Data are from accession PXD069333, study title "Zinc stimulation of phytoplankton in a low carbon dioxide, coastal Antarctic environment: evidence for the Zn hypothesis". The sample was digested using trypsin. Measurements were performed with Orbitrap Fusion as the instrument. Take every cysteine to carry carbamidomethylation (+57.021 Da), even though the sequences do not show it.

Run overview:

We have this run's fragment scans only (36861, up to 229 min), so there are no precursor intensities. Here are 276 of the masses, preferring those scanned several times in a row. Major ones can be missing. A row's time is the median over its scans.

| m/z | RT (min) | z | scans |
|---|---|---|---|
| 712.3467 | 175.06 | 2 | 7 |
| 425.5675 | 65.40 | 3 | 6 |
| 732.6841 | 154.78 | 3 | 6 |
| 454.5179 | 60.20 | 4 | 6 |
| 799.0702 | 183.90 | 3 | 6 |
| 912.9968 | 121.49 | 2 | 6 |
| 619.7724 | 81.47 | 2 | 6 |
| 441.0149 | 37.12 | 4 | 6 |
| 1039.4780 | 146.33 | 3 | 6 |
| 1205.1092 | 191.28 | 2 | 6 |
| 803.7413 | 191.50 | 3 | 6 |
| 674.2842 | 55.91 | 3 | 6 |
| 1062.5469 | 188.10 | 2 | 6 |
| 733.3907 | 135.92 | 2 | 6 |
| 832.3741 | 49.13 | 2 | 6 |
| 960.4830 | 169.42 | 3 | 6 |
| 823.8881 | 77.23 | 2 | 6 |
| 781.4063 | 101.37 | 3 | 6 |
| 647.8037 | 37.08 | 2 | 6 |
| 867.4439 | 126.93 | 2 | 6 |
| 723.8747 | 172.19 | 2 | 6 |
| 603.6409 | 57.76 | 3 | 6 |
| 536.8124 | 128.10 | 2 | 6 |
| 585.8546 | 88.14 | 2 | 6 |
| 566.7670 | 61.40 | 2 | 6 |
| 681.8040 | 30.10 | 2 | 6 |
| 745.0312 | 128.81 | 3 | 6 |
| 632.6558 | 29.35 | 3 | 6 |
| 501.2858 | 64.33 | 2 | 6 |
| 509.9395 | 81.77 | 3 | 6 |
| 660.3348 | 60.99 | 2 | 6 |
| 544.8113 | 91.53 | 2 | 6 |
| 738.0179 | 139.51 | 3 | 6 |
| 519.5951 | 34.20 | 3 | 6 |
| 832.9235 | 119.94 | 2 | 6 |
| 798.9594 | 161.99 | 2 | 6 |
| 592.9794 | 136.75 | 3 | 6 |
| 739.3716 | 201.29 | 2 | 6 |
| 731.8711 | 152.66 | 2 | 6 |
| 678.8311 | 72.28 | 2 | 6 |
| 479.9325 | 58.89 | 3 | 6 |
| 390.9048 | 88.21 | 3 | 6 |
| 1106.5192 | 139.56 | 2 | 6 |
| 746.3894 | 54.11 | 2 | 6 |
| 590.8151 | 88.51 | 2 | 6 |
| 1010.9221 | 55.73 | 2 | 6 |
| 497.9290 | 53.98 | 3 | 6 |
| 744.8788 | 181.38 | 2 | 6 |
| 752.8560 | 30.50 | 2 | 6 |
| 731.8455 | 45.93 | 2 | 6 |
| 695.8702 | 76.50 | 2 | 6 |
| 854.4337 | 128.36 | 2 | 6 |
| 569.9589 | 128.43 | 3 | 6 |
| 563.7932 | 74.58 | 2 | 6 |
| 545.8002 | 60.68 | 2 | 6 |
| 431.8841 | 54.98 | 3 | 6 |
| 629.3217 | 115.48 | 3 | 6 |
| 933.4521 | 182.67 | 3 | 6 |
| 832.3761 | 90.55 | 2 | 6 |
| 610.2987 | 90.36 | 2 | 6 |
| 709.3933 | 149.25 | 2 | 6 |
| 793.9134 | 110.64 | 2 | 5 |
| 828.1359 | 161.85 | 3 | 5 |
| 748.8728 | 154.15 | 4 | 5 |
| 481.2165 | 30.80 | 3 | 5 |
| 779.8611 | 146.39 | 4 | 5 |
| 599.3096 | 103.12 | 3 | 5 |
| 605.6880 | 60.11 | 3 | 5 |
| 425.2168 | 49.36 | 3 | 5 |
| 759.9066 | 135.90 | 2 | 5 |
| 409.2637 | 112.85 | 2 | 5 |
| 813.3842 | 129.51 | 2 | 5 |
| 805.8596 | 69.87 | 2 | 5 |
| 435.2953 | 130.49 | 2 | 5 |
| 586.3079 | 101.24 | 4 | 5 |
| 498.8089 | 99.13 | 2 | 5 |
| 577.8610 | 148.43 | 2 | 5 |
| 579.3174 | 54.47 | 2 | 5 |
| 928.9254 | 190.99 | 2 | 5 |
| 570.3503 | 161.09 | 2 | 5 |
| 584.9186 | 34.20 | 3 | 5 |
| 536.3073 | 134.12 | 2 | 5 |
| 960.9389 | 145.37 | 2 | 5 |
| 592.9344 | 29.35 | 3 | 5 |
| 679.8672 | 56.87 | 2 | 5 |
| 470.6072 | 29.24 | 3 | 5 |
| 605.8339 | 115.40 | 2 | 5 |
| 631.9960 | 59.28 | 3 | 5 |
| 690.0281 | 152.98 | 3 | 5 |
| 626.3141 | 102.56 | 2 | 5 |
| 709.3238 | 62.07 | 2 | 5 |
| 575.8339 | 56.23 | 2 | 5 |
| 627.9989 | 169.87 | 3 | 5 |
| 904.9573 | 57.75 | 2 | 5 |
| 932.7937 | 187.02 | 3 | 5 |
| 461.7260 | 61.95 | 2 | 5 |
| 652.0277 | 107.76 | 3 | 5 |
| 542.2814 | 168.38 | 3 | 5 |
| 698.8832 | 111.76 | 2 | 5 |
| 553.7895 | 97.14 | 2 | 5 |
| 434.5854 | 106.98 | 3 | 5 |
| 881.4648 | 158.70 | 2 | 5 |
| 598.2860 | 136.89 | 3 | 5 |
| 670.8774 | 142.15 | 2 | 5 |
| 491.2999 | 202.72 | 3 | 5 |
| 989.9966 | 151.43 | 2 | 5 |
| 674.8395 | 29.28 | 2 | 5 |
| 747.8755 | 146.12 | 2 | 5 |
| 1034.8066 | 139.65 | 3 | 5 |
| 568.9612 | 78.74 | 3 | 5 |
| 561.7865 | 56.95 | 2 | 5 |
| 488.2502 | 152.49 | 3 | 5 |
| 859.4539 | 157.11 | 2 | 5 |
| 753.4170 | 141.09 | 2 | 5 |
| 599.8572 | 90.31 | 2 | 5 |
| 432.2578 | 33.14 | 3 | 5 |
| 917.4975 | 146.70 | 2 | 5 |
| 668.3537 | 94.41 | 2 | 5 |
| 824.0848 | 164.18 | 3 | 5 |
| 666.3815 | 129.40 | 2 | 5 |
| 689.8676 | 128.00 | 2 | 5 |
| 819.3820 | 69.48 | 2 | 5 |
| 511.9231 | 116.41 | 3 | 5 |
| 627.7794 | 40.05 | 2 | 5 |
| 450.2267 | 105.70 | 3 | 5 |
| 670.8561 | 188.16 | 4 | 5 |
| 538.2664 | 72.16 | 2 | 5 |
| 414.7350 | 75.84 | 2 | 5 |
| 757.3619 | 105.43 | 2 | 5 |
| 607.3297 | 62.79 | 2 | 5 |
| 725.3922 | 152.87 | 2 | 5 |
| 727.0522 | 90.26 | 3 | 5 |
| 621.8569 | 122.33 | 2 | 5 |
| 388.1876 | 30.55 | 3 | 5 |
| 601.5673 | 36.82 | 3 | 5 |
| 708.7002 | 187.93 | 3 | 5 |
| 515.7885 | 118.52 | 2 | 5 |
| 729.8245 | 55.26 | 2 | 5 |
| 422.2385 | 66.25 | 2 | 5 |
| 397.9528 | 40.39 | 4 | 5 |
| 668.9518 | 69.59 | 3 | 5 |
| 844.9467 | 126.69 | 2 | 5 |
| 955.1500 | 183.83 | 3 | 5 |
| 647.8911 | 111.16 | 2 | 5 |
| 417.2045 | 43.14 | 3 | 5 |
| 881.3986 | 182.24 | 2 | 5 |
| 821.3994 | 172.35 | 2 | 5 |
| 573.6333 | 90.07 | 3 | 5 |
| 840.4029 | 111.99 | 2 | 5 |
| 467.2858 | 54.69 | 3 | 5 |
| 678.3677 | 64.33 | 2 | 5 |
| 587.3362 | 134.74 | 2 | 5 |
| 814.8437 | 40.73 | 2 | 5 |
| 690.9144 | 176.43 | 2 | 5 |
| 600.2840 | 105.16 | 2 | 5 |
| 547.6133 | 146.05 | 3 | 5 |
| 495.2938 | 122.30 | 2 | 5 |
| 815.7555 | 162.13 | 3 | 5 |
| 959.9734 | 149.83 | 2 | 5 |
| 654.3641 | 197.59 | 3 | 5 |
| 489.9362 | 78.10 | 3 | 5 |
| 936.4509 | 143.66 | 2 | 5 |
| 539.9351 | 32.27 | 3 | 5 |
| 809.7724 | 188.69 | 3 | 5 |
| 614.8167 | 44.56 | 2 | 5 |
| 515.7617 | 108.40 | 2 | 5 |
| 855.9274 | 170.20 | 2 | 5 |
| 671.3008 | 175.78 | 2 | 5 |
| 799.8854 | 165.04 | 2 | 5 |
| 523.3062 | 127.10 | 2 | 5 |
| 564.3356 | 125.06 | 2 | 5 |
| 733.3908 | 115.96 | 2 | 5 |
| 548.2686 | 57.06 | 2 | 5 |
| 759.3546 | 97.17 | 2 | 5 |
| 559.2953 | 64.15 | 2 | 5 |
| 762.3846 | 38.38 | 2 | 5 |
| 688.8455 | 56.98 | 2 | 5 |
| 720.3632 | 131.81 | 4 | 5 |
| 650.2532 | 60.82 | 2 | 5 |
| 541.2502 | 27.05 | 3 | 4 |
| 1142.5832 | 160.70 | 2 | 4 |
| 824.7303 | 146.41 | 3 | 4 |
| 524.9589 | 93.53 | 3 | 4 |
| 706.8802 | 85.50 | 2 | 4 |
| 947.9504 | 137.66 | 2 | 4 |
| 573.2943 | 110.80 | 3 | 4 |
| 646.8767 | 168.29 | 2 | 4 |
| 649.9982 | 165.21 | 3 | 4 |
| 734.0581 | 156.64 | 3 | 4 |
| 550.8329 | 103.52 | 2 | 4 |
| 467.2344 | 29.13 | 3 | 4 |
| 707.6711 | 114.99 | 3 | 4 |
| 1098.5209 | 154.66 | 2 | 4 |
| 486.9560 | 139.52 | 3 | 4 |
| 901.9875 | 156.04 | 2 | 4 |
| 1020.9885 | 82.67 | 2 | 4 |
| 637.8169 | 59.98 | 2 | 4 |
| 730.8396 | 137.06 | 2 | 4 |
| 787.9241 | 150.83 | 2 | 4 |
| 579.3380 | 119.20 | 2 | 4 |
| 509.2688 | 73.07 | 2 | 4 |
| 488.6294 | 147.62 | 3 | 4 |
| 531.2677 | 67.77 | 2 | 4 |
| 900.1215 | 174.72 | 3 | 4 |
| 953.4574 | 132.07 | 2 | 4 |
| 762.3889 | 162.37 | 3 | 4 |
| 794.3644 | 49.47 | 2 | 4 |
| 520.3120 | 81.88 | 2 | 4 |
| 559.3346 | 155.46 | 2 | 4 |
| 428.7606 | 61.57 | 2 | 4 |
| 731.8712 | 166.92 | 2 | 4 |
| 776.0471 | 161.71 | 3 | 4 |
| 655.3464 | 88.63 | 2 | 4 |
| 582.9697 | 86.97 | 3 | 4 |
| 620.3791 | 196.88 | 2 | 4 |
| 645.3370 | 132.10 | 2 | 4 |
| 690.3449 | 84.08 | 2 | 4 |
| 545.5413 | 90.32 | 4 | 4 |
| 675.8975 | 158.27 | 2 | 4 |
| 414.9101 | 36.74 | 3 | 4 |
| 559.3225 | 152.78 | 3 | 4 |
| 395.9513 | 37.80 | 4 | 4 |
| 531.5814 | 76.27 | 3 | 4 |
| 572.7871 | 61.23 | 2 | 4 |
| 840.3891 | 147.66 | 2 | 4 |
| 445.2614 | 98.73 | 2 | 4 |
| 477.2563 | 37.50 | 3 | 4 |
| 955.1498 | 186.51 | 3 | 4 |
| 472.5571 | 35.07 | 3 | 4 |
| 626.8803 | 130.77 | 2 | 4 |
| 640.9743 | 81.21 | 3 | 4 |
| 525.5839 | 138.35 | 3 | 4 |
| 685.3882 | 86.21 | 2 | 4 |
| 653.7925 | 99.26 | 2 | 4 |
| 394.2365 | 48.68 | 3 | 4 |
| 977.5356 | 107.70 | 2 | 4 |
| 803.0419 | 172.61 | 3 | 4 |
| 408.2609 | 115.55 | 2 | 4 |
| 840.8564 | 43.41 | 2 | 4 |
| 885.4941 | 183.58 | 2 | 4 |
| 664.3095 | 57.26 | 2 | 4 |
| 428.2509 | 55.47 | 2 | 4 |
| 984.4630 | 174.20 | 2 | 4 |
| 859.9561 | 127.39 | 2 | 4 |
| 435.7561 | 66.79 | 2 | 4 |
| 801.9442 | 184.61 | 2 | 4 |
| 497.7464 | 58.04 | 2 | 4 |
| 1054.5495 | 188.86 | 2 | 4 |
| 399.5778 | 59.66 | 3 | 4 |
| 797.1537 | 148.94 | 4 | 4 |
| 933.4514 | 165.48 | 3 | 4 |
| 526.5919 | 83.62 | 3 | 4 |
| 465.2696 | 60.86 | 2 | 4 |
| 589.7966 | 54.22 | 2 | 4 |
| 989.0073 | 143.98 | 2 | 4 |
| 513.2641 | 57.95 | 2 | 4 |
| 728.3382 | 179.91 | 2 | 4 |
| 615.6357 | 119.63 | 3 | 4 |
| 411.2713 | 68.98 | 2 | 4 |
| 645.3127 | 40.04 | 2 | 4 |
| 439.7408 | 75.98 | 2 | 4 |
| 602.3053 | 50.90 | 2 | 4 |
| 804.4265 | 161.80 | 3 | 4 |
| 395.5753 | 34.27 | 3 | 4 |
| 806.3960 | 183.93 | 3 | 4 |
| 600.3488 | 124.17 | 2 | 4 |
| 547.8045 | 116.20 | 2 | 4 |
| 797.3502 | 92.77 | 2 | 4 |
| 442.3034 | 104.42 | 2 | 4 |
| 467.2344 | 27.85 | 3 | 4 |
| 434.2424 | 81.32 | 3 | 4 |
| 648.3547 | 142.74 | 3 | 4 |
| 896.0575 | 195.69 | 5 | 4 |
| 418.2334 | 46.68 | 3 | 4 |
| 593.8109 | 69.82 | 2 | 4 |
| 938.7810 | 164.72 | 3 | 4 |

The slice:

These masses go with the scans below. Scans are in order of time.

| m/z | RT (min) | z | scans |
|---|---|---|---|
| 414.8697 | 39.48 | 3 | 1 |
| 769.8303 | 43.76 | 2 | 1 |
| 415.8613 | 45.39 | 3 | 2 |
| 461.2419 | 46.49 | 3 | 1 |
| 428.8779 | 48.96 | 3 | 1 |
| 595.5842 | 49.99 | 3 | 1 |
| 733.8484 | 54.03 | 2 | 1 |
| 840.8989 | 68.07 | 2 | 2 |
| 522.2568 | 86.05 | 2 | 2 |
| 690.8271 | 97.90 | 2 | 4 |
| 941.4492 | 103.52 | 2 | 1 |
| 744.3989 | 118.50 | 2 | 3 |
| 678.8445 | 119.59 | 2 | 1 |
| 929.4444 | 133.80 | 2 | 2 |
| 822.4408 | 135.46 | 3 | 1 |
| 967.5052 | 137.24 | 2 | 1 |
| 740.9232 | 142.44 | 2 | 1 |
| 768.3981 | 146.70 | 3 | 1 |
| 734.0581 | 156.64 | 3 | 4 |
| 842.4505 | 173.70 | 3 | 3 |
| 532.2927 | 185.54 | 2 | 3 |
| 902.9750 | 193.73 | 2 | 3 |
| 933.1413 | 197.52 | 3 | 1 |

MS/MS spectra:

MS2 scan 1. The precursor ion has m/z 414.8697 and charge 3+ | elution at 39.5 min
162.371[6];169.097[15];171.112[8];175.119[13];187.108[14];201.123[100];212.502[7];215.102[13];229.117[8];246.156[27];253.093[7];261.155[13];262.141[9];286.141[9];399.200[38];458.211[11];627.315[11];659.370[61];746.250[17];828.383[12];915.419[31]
Explained peaks: 187.108 a2+ | 215.102 b2+ | 262.141 y2+ | 399.200 y3+ | 458.211 y8++ | 627.315 y5+ | 828.383 y7+ | 915.419 y8+
Top hit: VDISSNDIHDK
How sure: 99%

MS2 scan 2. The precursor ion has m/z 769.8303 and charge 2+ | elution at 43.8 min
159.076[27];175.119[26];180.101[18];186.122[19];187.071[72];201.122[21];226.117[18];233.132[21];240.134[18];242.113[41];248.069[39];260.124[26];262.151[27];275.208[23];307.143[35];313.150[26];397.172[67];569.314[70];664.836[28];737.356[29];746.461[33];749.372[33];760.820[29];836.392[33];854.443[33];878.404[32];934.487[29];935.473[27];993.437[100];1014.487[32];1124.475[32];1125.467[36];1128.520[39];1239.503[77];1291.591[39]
Explained peaks: none
Top hit: not identified

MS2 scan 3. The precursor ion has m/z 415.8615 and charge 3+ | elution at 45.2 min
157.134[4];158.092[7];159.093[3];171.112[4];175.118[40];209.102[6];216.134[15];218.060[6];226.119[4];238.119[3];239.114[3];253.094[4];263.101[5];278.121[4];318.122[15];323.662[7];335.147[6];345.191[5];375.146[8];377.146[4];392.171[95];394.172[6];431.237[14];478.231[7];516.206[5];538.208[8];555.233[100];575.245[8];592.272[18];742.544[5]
Explained peaks: 158.092 y1-NH3+ | 175.118 y1+ | 216.134 b2+ | 218.060 int. GC | 263.101 int. FD | 278.121 y4++ | 318.122 y2-NH3+ | 335.147 y2+ | 345.191 b3-H2O+ | 375.146 y3-NH3+ | 377.146 int. FDN | 392.171 y3+ | 478.231 b4+ | 538.208 y4-NH3+ | 555.233 y4+ | 575.245 b5-NH3+ | 592.272 b5+
Top hit: SKFDNVYGCR
How sure: 99%

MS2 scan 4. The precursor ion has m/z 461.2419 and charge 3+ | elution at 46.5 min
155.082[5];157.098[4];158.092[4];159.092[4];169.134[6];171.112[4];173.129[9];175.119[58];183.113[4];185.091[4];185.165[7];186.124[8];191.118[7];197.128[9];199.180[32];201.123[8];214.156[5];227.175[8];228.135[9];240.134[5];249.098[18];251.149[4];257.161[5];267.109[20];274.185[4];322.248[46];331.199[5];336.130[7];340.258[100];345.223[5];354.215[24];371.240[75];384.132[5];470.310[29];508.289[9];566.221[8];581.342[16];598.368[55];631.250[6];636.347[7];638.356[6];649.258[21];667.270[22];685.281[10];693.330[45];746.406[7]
Explained peaks: 158.092 y1-NH3+ | 169.134 int. VP-CO | 173.129 int. TV-CO | 175.119 y1+ | 183.113 int. TV-H2O | 186.124 y3++ | 197.128 int. VP | 201.123 int. TV | 228.135 int. VQ | 249.098 b2-H2O+ | 257.161 y2-NH3+ | 267.109 b2+ | 274.185 y2+ | 336.130 b3-H2O+ | 354.215 y3-NH3+ | 371.240 y3+ | 470.310 y4+ | 566.221 b5-H2O+ | 581.342 y5-NH3+ | 598.368 y5+ | 667.270 b6-H2O+ | 685.281 b6+
Top hit: EHSETTVQVPVR
How sure: 99%

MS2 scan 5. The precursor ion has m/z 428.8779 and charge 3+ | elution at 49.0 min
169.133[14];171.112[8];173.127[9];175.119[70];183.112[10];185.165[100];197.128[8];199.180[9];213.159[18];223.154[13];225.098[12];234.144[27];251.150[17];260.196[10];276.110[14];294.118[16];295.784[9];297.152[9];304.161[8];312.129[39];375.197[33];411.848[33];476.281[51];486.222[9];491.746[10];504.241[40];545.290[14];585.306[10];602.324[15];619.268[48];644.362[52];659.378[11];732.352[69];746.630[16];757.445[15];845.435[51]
Explained peaks: 175.119 y1+ | 294.118 int. SSH-H2O | 304.161 y2+ | 312.129 int. SSH | 375.197 y3+ | 491.746 y8++ | 504.241 y4+ | 619.268 y5+ | 732.352 y6+ | 845.435 y7+
Top hit: GASSHLLDEAER
How sure: 98%

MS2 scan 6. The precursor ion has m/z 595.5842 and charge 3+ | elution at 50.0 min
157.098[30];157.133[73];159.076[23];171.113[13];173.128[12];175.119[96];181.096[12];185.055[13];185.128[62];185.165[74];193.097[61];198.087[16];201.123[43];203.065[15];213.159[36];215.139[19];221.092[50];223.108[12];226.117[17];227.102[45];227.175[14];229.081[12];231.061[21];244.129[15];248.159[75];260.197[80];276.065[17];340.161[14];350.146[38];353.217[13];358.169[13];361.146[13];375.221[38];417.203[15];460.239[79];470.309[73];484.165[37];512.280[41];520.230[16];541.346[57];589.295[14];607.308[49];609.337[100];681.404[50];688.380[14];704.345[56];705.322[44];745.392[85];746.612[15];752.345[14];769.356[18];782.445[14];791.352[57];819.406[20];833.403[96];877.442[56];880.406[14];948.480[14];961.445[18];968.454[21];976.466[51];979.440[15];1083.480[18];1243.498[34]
Explained peaks: 193.097 a2+ | 221.092 b2+ | 260.197 y2+ | 350.146 int. PHD | 361.146 b4-H2O+ | 375.221 y3+ | 512.280 y4+ | 609.337 y5+ | 752.345 y6-NH3+ | 769.356 y6+ | 880.406 y7-NH3+ | 968.454 y8+ | 1083.480 y9+ | 1243.498 y10+
Top hit: YGTGYCDAQCPHDIK
How sure: 99%

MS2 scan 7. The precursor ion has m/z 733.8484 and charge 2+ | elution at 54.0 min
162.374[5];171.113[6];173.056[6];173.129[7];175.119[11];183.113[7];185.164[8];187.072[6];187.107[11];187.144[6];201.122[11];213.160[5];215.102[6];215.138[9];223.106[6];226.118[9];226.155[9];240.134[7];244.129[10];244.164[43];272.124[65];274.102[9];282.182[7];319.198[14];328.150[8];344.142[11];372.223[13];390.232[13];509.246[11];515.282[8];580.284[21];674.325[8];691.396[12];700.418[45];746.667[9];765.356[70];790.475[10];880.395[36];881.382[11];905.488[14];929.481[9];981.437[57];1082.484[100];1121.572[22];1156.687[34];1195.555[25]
Explained peaks: 173.056 b2+ | 175.119 y1+ | 185.164 int. VI-CO | 187.107 int. DV-CO | 187.144 int. IT-CO | 213.160 int. VI | 215.102 int. DV | 215.138 int. IT | 244.129 a3+ | 272.124 b3+ | 274.102 int. TDG | 509.246 y4+ | 580.284 y5+ | 765.356 y7+ | 880.395 y8+ | 981.437 y9+ | 1082.484 y10+
Top hit: GDVITTDGQAGNYR
How sure: 99%

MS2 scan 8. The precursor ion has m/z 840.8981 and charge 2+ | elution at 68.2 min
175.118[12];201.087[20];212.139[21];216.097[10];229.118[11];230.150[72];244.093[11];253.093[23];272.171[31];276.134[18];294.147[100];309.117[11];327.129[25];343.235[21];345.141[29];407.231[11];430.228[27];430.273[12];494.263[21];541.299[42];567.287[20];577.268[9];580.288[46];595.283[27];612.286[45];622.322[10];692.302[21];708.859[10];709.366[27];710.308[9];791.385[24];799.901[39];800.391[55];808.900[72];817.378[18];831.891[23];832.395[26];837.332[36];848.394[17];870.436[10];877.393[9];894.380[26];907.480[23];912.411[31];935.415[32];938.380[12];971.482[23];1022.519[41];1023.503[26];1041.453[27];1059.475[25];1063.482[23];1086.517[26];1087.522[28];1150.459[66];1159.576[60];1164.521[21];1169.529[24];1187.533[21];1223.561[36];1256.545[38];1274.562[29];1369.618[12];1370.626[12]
Explained peaks: 201.087 b2+ | 216.097 int. QS | 230.150 y2-CH4SO+ | 253.093 int. HD | 276.134 int. FQ | 294.147 y2+ | 327.129 b4-H2O+ | 343.235 y3-CH4SO+ | 345.141 b4+ | 407.231 y3+ | 494.263 y4+ | 567.287 a6+ | 577.268 b6-H2O+ | 580.288 y10-CH4SO++ | 595.283 b6+ | 612.286 y10++ | 622.322 y5+ | 692.302 b7-H2O+ | 710.308 b7+ | 808.900 p-CH4SO++ | 831.891 p-H2O++ | 832.395 p-H2O++ isotope | 870.436 y7+ | 912.411 b9+ | 971.482 y8+ | 1022.519 y9-CH4SO+ | 1041.453 b10-H2O+ | 1059.475 b10+ | 1086.517 y9+ | 1087.522 y9+ isotope | 1159.576 y10-CH4SO+ | 1169.529 b11-H2O+ | 1187.533 b11+ | 1223.561 y10+ | 1256.545 b12-H2O+ | 1274.562 b12+ | 1370.626 b13-NH3+
Top hit: EASGIHDTTFQSIM[+15.9949]K
How sure: 99%

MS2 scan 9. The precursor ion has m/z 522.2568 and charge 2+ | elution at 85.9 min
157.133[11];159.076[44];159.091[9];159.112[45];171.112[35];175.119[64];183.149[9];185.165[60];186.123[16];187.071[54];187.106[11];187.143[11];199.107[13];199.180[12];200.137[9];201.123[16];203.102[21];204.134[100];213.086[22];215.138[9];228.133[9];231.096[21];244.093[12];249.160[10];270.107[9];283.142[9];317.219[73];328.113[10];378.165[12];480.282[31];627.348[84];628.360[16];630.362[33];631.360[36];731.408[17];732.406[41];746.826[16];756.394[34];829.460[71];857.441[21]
Explained peaks: 159.076 a2+ | 171.112 int. LG | 186.123 y2-H2O+ | 187.071 b2+ | 187.106 y2-NH3+ | 203.102 int. TE-CO | 204.134 y2+ | 213.086 int. TE-H2O | 231.096 int. TE | 270.107 b3-H2O+ | 317.219 y3+ | 378.165 int. TEF | 480.282 y4+ | 627.348 y5+ | 756.394 y6+ | 857.441 y7+
Top hit: DATEFYLGK
How sure: 99%

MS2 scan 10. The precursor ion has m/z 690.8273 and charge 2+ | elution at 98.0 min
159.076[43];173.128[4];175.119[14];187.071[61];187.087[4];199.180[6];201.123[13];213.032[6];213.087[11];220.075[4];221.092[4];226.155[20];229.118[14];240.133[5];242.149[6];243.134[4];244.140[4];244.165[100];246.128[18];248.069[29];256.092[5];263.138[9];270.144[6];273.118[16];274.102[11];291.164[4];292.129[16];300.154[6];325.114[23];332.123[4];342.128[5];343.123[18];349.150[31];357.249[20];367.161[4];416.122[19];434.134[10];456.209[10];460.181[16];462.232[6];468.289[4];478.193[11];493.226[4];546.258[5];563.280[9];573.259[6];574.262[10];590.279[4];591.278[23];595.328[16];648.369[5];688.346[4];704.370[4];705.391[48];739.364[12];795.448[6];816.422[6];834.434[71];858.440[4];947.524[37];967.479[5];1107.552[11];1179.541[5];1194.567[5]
Explained peaks: 159.076 a2+ | 187.071 b2+ | 220.075 int. SC-CO | 221.092 int. GY | 226.155 y2-H2O+ | 242.149 int. QL | 243.134 int. IE | 244.165 y2+ | 248.069 int. SC | 256.092 b3-H2O+ | 274.102 b3+ | 292.129 int. YQ | 300.154 int. IEG | 349.150 int. GYQ | 357.249 y3+ | 416.122 b4-H2O+ | 434.134 b4+ | 460.181 int. CIEG | 462.232 int. GYQL | 478.193 int. EGYQ | 648.369 y5+ | 705.391 y6+ | 816.422 y7-H2O+ | 834.434 y7+ | 947.524 y8+ | 1107.552 y9+ | 1194.567 y10+
Top hit: DASCIEGYQLPK
How sure: 99%

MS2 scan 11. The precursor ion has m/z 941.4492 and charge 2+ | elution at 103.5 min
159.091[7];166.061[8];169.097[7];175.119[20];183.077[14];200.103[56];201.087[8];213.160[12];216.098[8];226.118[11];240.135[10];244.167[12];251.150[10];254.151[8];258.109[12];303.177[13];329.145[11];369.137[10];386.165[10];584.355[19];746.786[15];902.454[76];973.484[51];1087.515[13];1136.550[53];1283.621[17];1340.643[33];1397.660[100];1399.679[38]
Explained peaks: 169.097 int. PA | 175.119 y1+ | 183.077 b2-NH3+ | 200.103 b2+ | 258.109 int. QE | 303.177 y2+ | 329.145 b3+ | 369.137 b4-NH3+ | 386.165 b4+ | 584.355 y5+ | 902.454 y8+ | 973.484 y9+ | 1136.550 y10+ | 1283.621 y11+ | 1340.643 y12+ | 1397.660 y13+
Top hit: AQEGVGGFYAGCTPAIQR
How sure: 99%

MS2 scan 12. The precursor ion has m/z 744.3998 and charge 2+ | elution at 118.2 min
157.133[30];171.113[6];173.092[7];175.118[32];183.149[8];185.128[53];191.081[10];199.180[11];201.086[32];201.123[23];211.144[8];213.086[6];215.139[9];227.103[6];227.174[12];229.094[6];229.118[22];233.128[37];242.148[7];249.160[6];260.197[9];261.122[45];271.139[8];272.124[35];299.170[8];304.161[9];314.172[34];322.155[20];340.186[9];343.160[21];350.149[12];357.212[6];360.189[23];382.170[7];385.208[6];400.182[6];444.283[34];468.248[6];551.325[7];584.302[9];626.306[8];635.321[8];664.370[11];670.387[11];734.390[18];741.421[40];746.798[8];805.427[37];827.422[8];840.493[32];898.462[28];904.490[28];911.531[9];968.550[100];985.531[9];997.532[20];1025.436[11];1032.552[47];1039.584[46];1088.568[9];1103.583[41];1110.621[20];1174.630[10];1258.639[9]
Explained peaks: 157.133 a2+ | 175.118 y1+ | 185.128 b2+ | 242.148 int. AVA | 271.139 int. AAGA | 272.124 int. AEA | 299.170 int. AGAV | 304.161 y2+ | 314.172 b3+ | 343.160 int. AEAA | 357.212 a4+ | 385.208 b4+ | 584.302 b7+ | 635.321 y5+ | 670.387 y6-CH4SO+ | 734.390 y6+ | 741.421 y7-CH4SO+ | 805.427 y7+ | 840.493 y8-CH4SO+ | 904.490 y8+ | 911.531 y9-CH4SO+ | 968.550 y10-CH4SO+ | 1032.552 y10+ | 1039.584 y11-CH4SO+ | 1103.583 y11+ | 1110.621 y12-CH4SO+ | 1174.630 y12+
Top hit: IAEAAGAVAVM[+15.9949]ALER
How sure: 99%

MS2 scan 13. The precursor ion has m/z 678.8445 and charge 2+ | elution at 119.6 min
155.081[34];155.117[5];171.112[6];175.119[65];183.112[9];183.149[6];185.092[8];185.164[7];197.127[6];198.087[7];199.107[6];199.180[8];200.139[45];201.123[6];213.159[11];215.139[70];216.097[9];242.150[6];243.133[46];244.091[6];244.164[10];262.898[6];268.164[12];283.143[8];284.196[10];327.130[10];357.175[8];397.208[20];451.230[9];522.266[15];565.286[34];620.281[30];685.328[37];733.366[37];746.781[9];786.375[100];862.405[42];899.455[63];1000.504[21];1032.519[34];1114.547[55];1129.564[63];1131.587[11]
Explained peaks: 175.119 y1+ | 198.087 int. NT-H2O | 215.139 a2+ | 216.097 int. NT | 243.133 b2+ | 244.091 int. EN | 357.175 b3+ | 451.230 y3+ | 522.266 y4+ | 685.328 y5+ | 786.375 y6+ | 899.455 y7+ | 1000.504 y8+ | 1114.547 y9+
Top hit: LENTLTYAFER
How sure: 99%

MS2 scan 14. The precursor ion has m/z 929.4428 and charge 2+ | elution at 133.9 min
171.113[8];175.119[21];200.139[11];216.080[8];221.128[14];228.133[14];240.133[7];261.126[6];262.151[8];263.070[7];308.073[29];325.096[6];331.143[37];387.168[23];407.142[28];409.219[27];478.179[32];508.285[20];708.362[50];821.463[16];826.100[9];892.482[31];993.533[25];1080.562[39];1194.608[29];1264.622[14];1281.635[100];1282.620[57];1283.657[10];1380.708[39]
Explained peaks: 171.113 b2+ | 175.119 y1+ | 262.151 y2+ | 308.073 int. CM[+15.9949] | 331.143 b3+ | 407.142 int. VCM[+15.9949] | 409.219 y3+ | 478.179 b4+ | 508.285 y4+ | 892.482 y8+ | 993.533 y9+ | 1080.562 y10+ | 1194.608 y11+ | 1264.622 y12-NH3+ | 1281.635 y12+ | 1380.708 y13+
Top hit: AVCM[+15.9949]VSNSTAVAE[+14.0157]VFSR
How sure: 30%
Next best: something else (confidence 70%)

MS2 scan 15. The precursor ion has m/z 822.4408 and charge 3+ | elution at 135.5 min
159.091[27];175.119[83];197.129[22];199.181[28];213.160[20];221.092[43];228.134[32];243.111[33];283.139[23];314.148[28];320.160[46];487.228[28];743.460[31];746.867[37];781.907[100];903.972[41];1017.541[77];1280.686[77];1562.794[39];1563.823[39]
Explained peaks: 159.091 W immonium | 175.119 y1+ | 213.160 int. VI | 221.092 b2+ | 228.134 int. IN | 283.139 int. PAN | 320.160 b3+ | 743.460 y6+ | 781.907 y14++ | 1280.686 y11+ | 1562.794 y14+
Top hit: YGVINLDKPANPSSHEVVAWIR
How sure: 90%

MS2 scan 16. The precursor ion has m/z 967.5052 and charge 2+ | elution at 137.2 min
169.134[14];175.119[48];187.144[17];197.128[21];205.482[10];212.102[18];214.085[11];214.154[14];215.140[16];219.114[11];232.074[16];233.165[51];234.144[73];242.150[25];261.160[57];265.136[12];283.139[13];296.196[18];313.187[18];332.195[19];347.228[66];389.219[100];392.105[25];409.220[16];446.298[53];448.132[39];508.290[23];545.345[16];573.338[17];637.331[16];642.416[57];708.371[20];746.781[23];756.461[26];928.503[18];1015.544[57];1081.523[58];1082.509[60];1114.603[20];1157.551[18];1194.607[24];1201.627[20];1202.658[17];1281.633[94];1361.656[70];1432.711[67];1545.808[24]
Explained peaks: 169.134 int. PV-CO | 197.128 int. PV | 212.102 int. NP | 214.154 int. LQ-CO | 232.074 int. AC | 233.165 a2+ | 234.144 y2+ | 242.150 int. LQ | 261.160 b2+ | 296.196 int. PVV | 313.187 int. QLA | 347.228 y3+ | 389.219 b3+ | 446.298 y4+ | 545.345 a5+ | 573.338 b5+ | 642.416 y6+ | 756.461 y7+ | 928.503 y9+ | 1015.544 y10+ | 1114.603 y11+ | 1201.627 y12+ | 1361.656 y13+ | 1432.711 y14+ | 1545.808 y15+
Top hit: FLQLACSVSGDNPVVISK
How sure: 99%

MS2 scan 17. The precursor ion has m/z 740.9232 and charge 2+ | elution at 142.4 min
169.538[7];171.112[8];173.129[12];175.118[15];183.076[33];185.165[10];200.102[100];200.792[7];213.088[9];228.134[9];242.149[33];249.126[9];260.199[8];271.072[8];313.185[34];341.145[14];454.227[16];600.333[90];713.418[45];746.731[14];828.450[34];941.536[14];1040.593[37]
Explained peaks: 183.076 b2-NH3+ | 200.102 b2+ | 228.134 int. QV | 242.149 int. QI | 260.199 y2+ | 313.185 b3+ | 341.145 int. PNE | 454.227 int. IPNE | 600.333 y5+ | 713.418 y6+ | 828.450 y7+ | 941.536 y8+ | 1040.593 y9+
Top hit: AQIQVLDIPNEIK
How sure: 99%

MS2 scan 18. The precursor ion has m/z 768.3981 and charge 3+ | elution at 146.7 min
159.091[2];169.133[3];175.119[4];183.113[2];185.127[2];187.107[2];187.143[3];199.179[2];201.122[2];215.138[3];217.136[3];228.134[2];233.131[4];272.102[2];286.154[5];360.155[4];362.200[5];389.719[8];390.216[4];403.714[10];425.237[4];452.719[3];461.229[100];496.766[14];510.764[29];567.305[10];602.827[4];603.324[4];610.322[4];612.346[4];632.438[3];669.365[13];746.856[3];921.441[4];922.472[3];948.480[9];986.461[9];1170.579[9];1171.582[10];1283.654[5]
Explained peaks: 185.127 int. IA | 362.200 y3+ | 403.714 b7++ | 452.719 b8-NH3++ | 461.229 b8++ | 510.764 b9++ | 567.305 b10++ | 602.827 b11++ | 603.324 b11++ isotope | 610.322 y5+ | 612.346 b5+ | 669.365 b6+ | 921.441 b8+ | 986.461 y8+ | 1170.579 y10+ | 1171.582 y10+ isotope | 1283.654 y11+
Top hit: RLVNEGHDVIALDNFFTSQK
How sure: 99%

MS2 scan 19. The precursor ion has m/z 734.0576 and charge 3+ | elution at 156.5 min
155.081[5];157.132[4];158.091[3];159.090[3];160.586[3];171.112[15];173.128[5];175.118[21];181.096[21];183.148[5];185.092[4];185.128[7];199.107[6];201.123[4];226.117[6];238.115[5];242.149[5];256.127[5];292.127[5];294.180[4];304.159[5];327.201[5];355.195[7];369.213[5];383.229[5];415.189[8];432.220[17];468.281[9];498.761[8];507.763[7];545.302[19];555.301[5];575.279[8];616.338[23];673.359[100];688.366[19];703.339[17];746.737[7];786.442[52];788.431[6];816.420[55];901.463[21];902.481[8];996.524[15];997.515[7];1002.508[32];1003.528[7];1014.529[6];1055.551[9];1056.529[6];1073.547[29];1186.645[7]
Explained peaks: none
Top hit: no peptide assigned

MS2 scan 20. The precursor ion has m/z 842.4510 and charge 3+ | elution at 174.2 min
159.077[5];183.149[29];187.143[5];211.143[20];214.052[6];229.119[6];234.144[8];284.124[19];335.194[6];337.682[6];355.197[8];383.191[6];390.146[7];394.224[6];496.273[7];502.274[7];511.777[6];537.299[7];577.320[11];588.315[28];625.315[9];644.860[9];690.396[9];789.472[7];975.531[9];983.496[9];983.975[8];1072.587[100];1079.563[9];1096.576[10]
Explained peaks: 159.077 int. SA | 183.149 a2+ | 211.143 b2+ | 234.144 y2+ | 284.124 int. PAD | 335.194 y3+ | 383.191 int. PADV | 394.224 b8++ | 496.273 int. PADVL | 577.320 y5+ | 625.315 int. PADVLE | 644.860 b13-H2O++ | 690.396 y6+ | 789.472 y7+ | 975.531 y9+ | 1072.587 y10+
Top hit: LPPSVHVGLFSATM[+15.9949]PADVLELTSK
How sure: 90%

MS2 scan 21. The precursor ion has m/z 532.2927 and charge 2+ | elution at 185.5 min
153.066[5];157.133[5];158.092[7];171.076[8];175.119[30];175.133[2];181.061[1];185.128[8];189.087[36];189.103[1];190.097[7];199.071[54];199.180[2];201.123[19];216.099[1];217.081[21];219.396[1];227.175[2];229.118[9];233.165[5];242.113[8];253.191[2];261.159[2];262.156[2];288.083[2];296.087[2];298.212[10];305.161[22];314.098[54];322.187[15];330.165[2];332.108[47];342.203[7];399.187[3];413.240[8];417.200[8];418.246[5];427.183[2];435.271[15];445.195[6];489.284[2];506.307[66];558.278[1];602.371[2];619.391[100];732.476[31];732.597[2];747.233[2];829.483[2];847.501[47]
Explained peaks: none
Top hit: unassigned

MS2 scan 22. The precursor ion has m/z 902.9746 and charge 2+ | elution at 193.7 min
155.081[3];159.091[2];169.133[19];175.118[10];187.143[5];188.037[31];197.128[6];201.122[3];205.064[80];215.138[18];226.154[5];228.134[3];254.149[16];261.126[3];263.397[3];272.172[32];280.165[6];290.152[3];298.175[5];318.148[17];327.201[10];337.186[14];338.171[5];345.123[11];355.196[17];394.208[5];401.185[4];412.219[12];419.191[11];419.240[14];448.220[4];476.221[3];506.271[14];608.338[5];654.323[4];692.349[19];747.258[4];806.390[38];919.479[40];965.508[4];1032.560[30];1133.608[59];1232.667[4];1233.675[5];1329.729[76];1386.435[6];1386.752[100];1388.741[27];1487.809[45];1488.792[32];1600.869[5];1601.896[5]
Explained peaks: 155.081 int. GP | 159.091 W immonium | 169.133 int. PV-CO | 175.118 y1+ | 187.143 int. LT-CO | 197.128 int. PV | 201.122 int. VT | 205.064 b2+ | 215.138 int. LT | 228.134 int. LN | 254.149 b3-CH4SO+ | 261.126 int. M[+15.9949]L | 272.172 y2+ | 280.165 int. PVT-H2O | 290.152 a3+ | 298.175 int. PVT | 318.148 b3+ | 355.196 b4-CH4SO+ | 401.185 b4-H2O+ | 412.219 b5-CH4SO+ | 419.191 b4+ | 419.240 y3+ | 448.220 a5+ | 476.221 b5+ | 506.271 y4+ | 608.338 b7-CH4SO+ | 654.323 b7-H2O+ | 692.349 y5+ | 806.390 y6+ | 919.479 y7+ | 1032.560 y8+ | 1133.608 y9+ | 1232.667 y10+ | 1233.675 y10+ isotope | 1329.729 y11+ | 1386.752 y12+ | 1487.809 y13+ | 1600.869 y14+
Top hit: GM[+15.9949]LTGPVTILNWSFPR
How sure: 99%

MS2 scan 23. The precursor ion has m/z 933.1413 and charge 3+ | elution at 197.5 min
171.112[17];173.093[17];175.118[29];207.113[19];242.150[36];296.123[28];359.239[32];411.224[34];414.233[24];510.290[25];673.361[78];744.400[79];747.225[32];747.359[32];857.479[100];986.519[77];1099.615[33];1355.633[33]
Explained peaks: 173.093 b2+ | 175.118 y1+ | 242.150 int. LQ | 359.239 y3+ | 414.233 b4+ | 510.290 b5-NH3+ | 673.361 y6+ | 744.400 y7+ | 857.479 y8+ | 986.519 y9+ | 1099.615 y10+
Top hit: TALQIDVENGCPTDLAIEIAAQDLAR
How sure: 90%

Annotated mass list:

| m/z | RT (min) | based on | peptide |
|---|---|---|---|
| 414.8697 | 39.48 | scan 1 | VDISSNDIHDK |
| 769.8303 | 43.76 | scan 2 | unknown |
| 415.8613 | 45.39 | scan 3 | SKFDNVYGCR |
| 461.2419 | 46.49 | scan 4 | EHSETTVQVPVR |
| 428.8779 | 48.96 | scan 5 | GASSHLLDEAER |
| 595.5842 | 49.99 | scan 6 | YGTGYCDAQCPHDIK |
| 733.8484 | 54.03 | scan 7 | GDVITTDGQAGNYR |
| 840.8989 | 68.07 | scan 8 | EASGIHDTTFQSIM[+15.9949]K |
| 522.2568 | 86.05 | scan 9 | DATEFYLGK |
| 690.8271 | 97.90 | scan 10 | DASCIEGYQLPK |
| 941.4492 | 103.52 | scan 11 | AQEGVGGFYAGCTPAIQR |
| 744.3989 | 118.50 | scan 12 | IAEAAGAVAVM[+15.9949]ALER |
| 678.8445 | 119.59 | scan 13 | LENTLTYAFER |
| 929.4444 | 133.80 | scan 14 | AVCM[+15.9949]VSNSTAVAE[+14.0157]VFSR (only a guess) |
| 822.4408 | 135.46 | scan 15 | YGVINLDKPANPSSHEVVAWIR |
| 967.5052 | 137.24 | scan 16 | FLQLACSVSGDNPVVISK |
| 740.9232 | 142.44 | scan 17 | AQIQVLDIPNEIK |
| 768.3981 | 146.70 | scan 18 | RLVNEGHDVIALDNFFTSQK |
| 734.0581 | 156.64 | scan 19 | unknown |
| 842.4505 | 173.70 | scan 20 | LPPSVHVGLFSATM[+15.9949]PADVLELTSK |
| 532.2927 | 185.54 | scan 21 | unknown |
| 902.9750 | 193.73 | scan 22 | GM[+15.9949]LTGPVTILNWSFPR |
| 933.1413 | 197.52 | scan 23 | TALQIDVENGCPTDLAIEIAAQDLAR |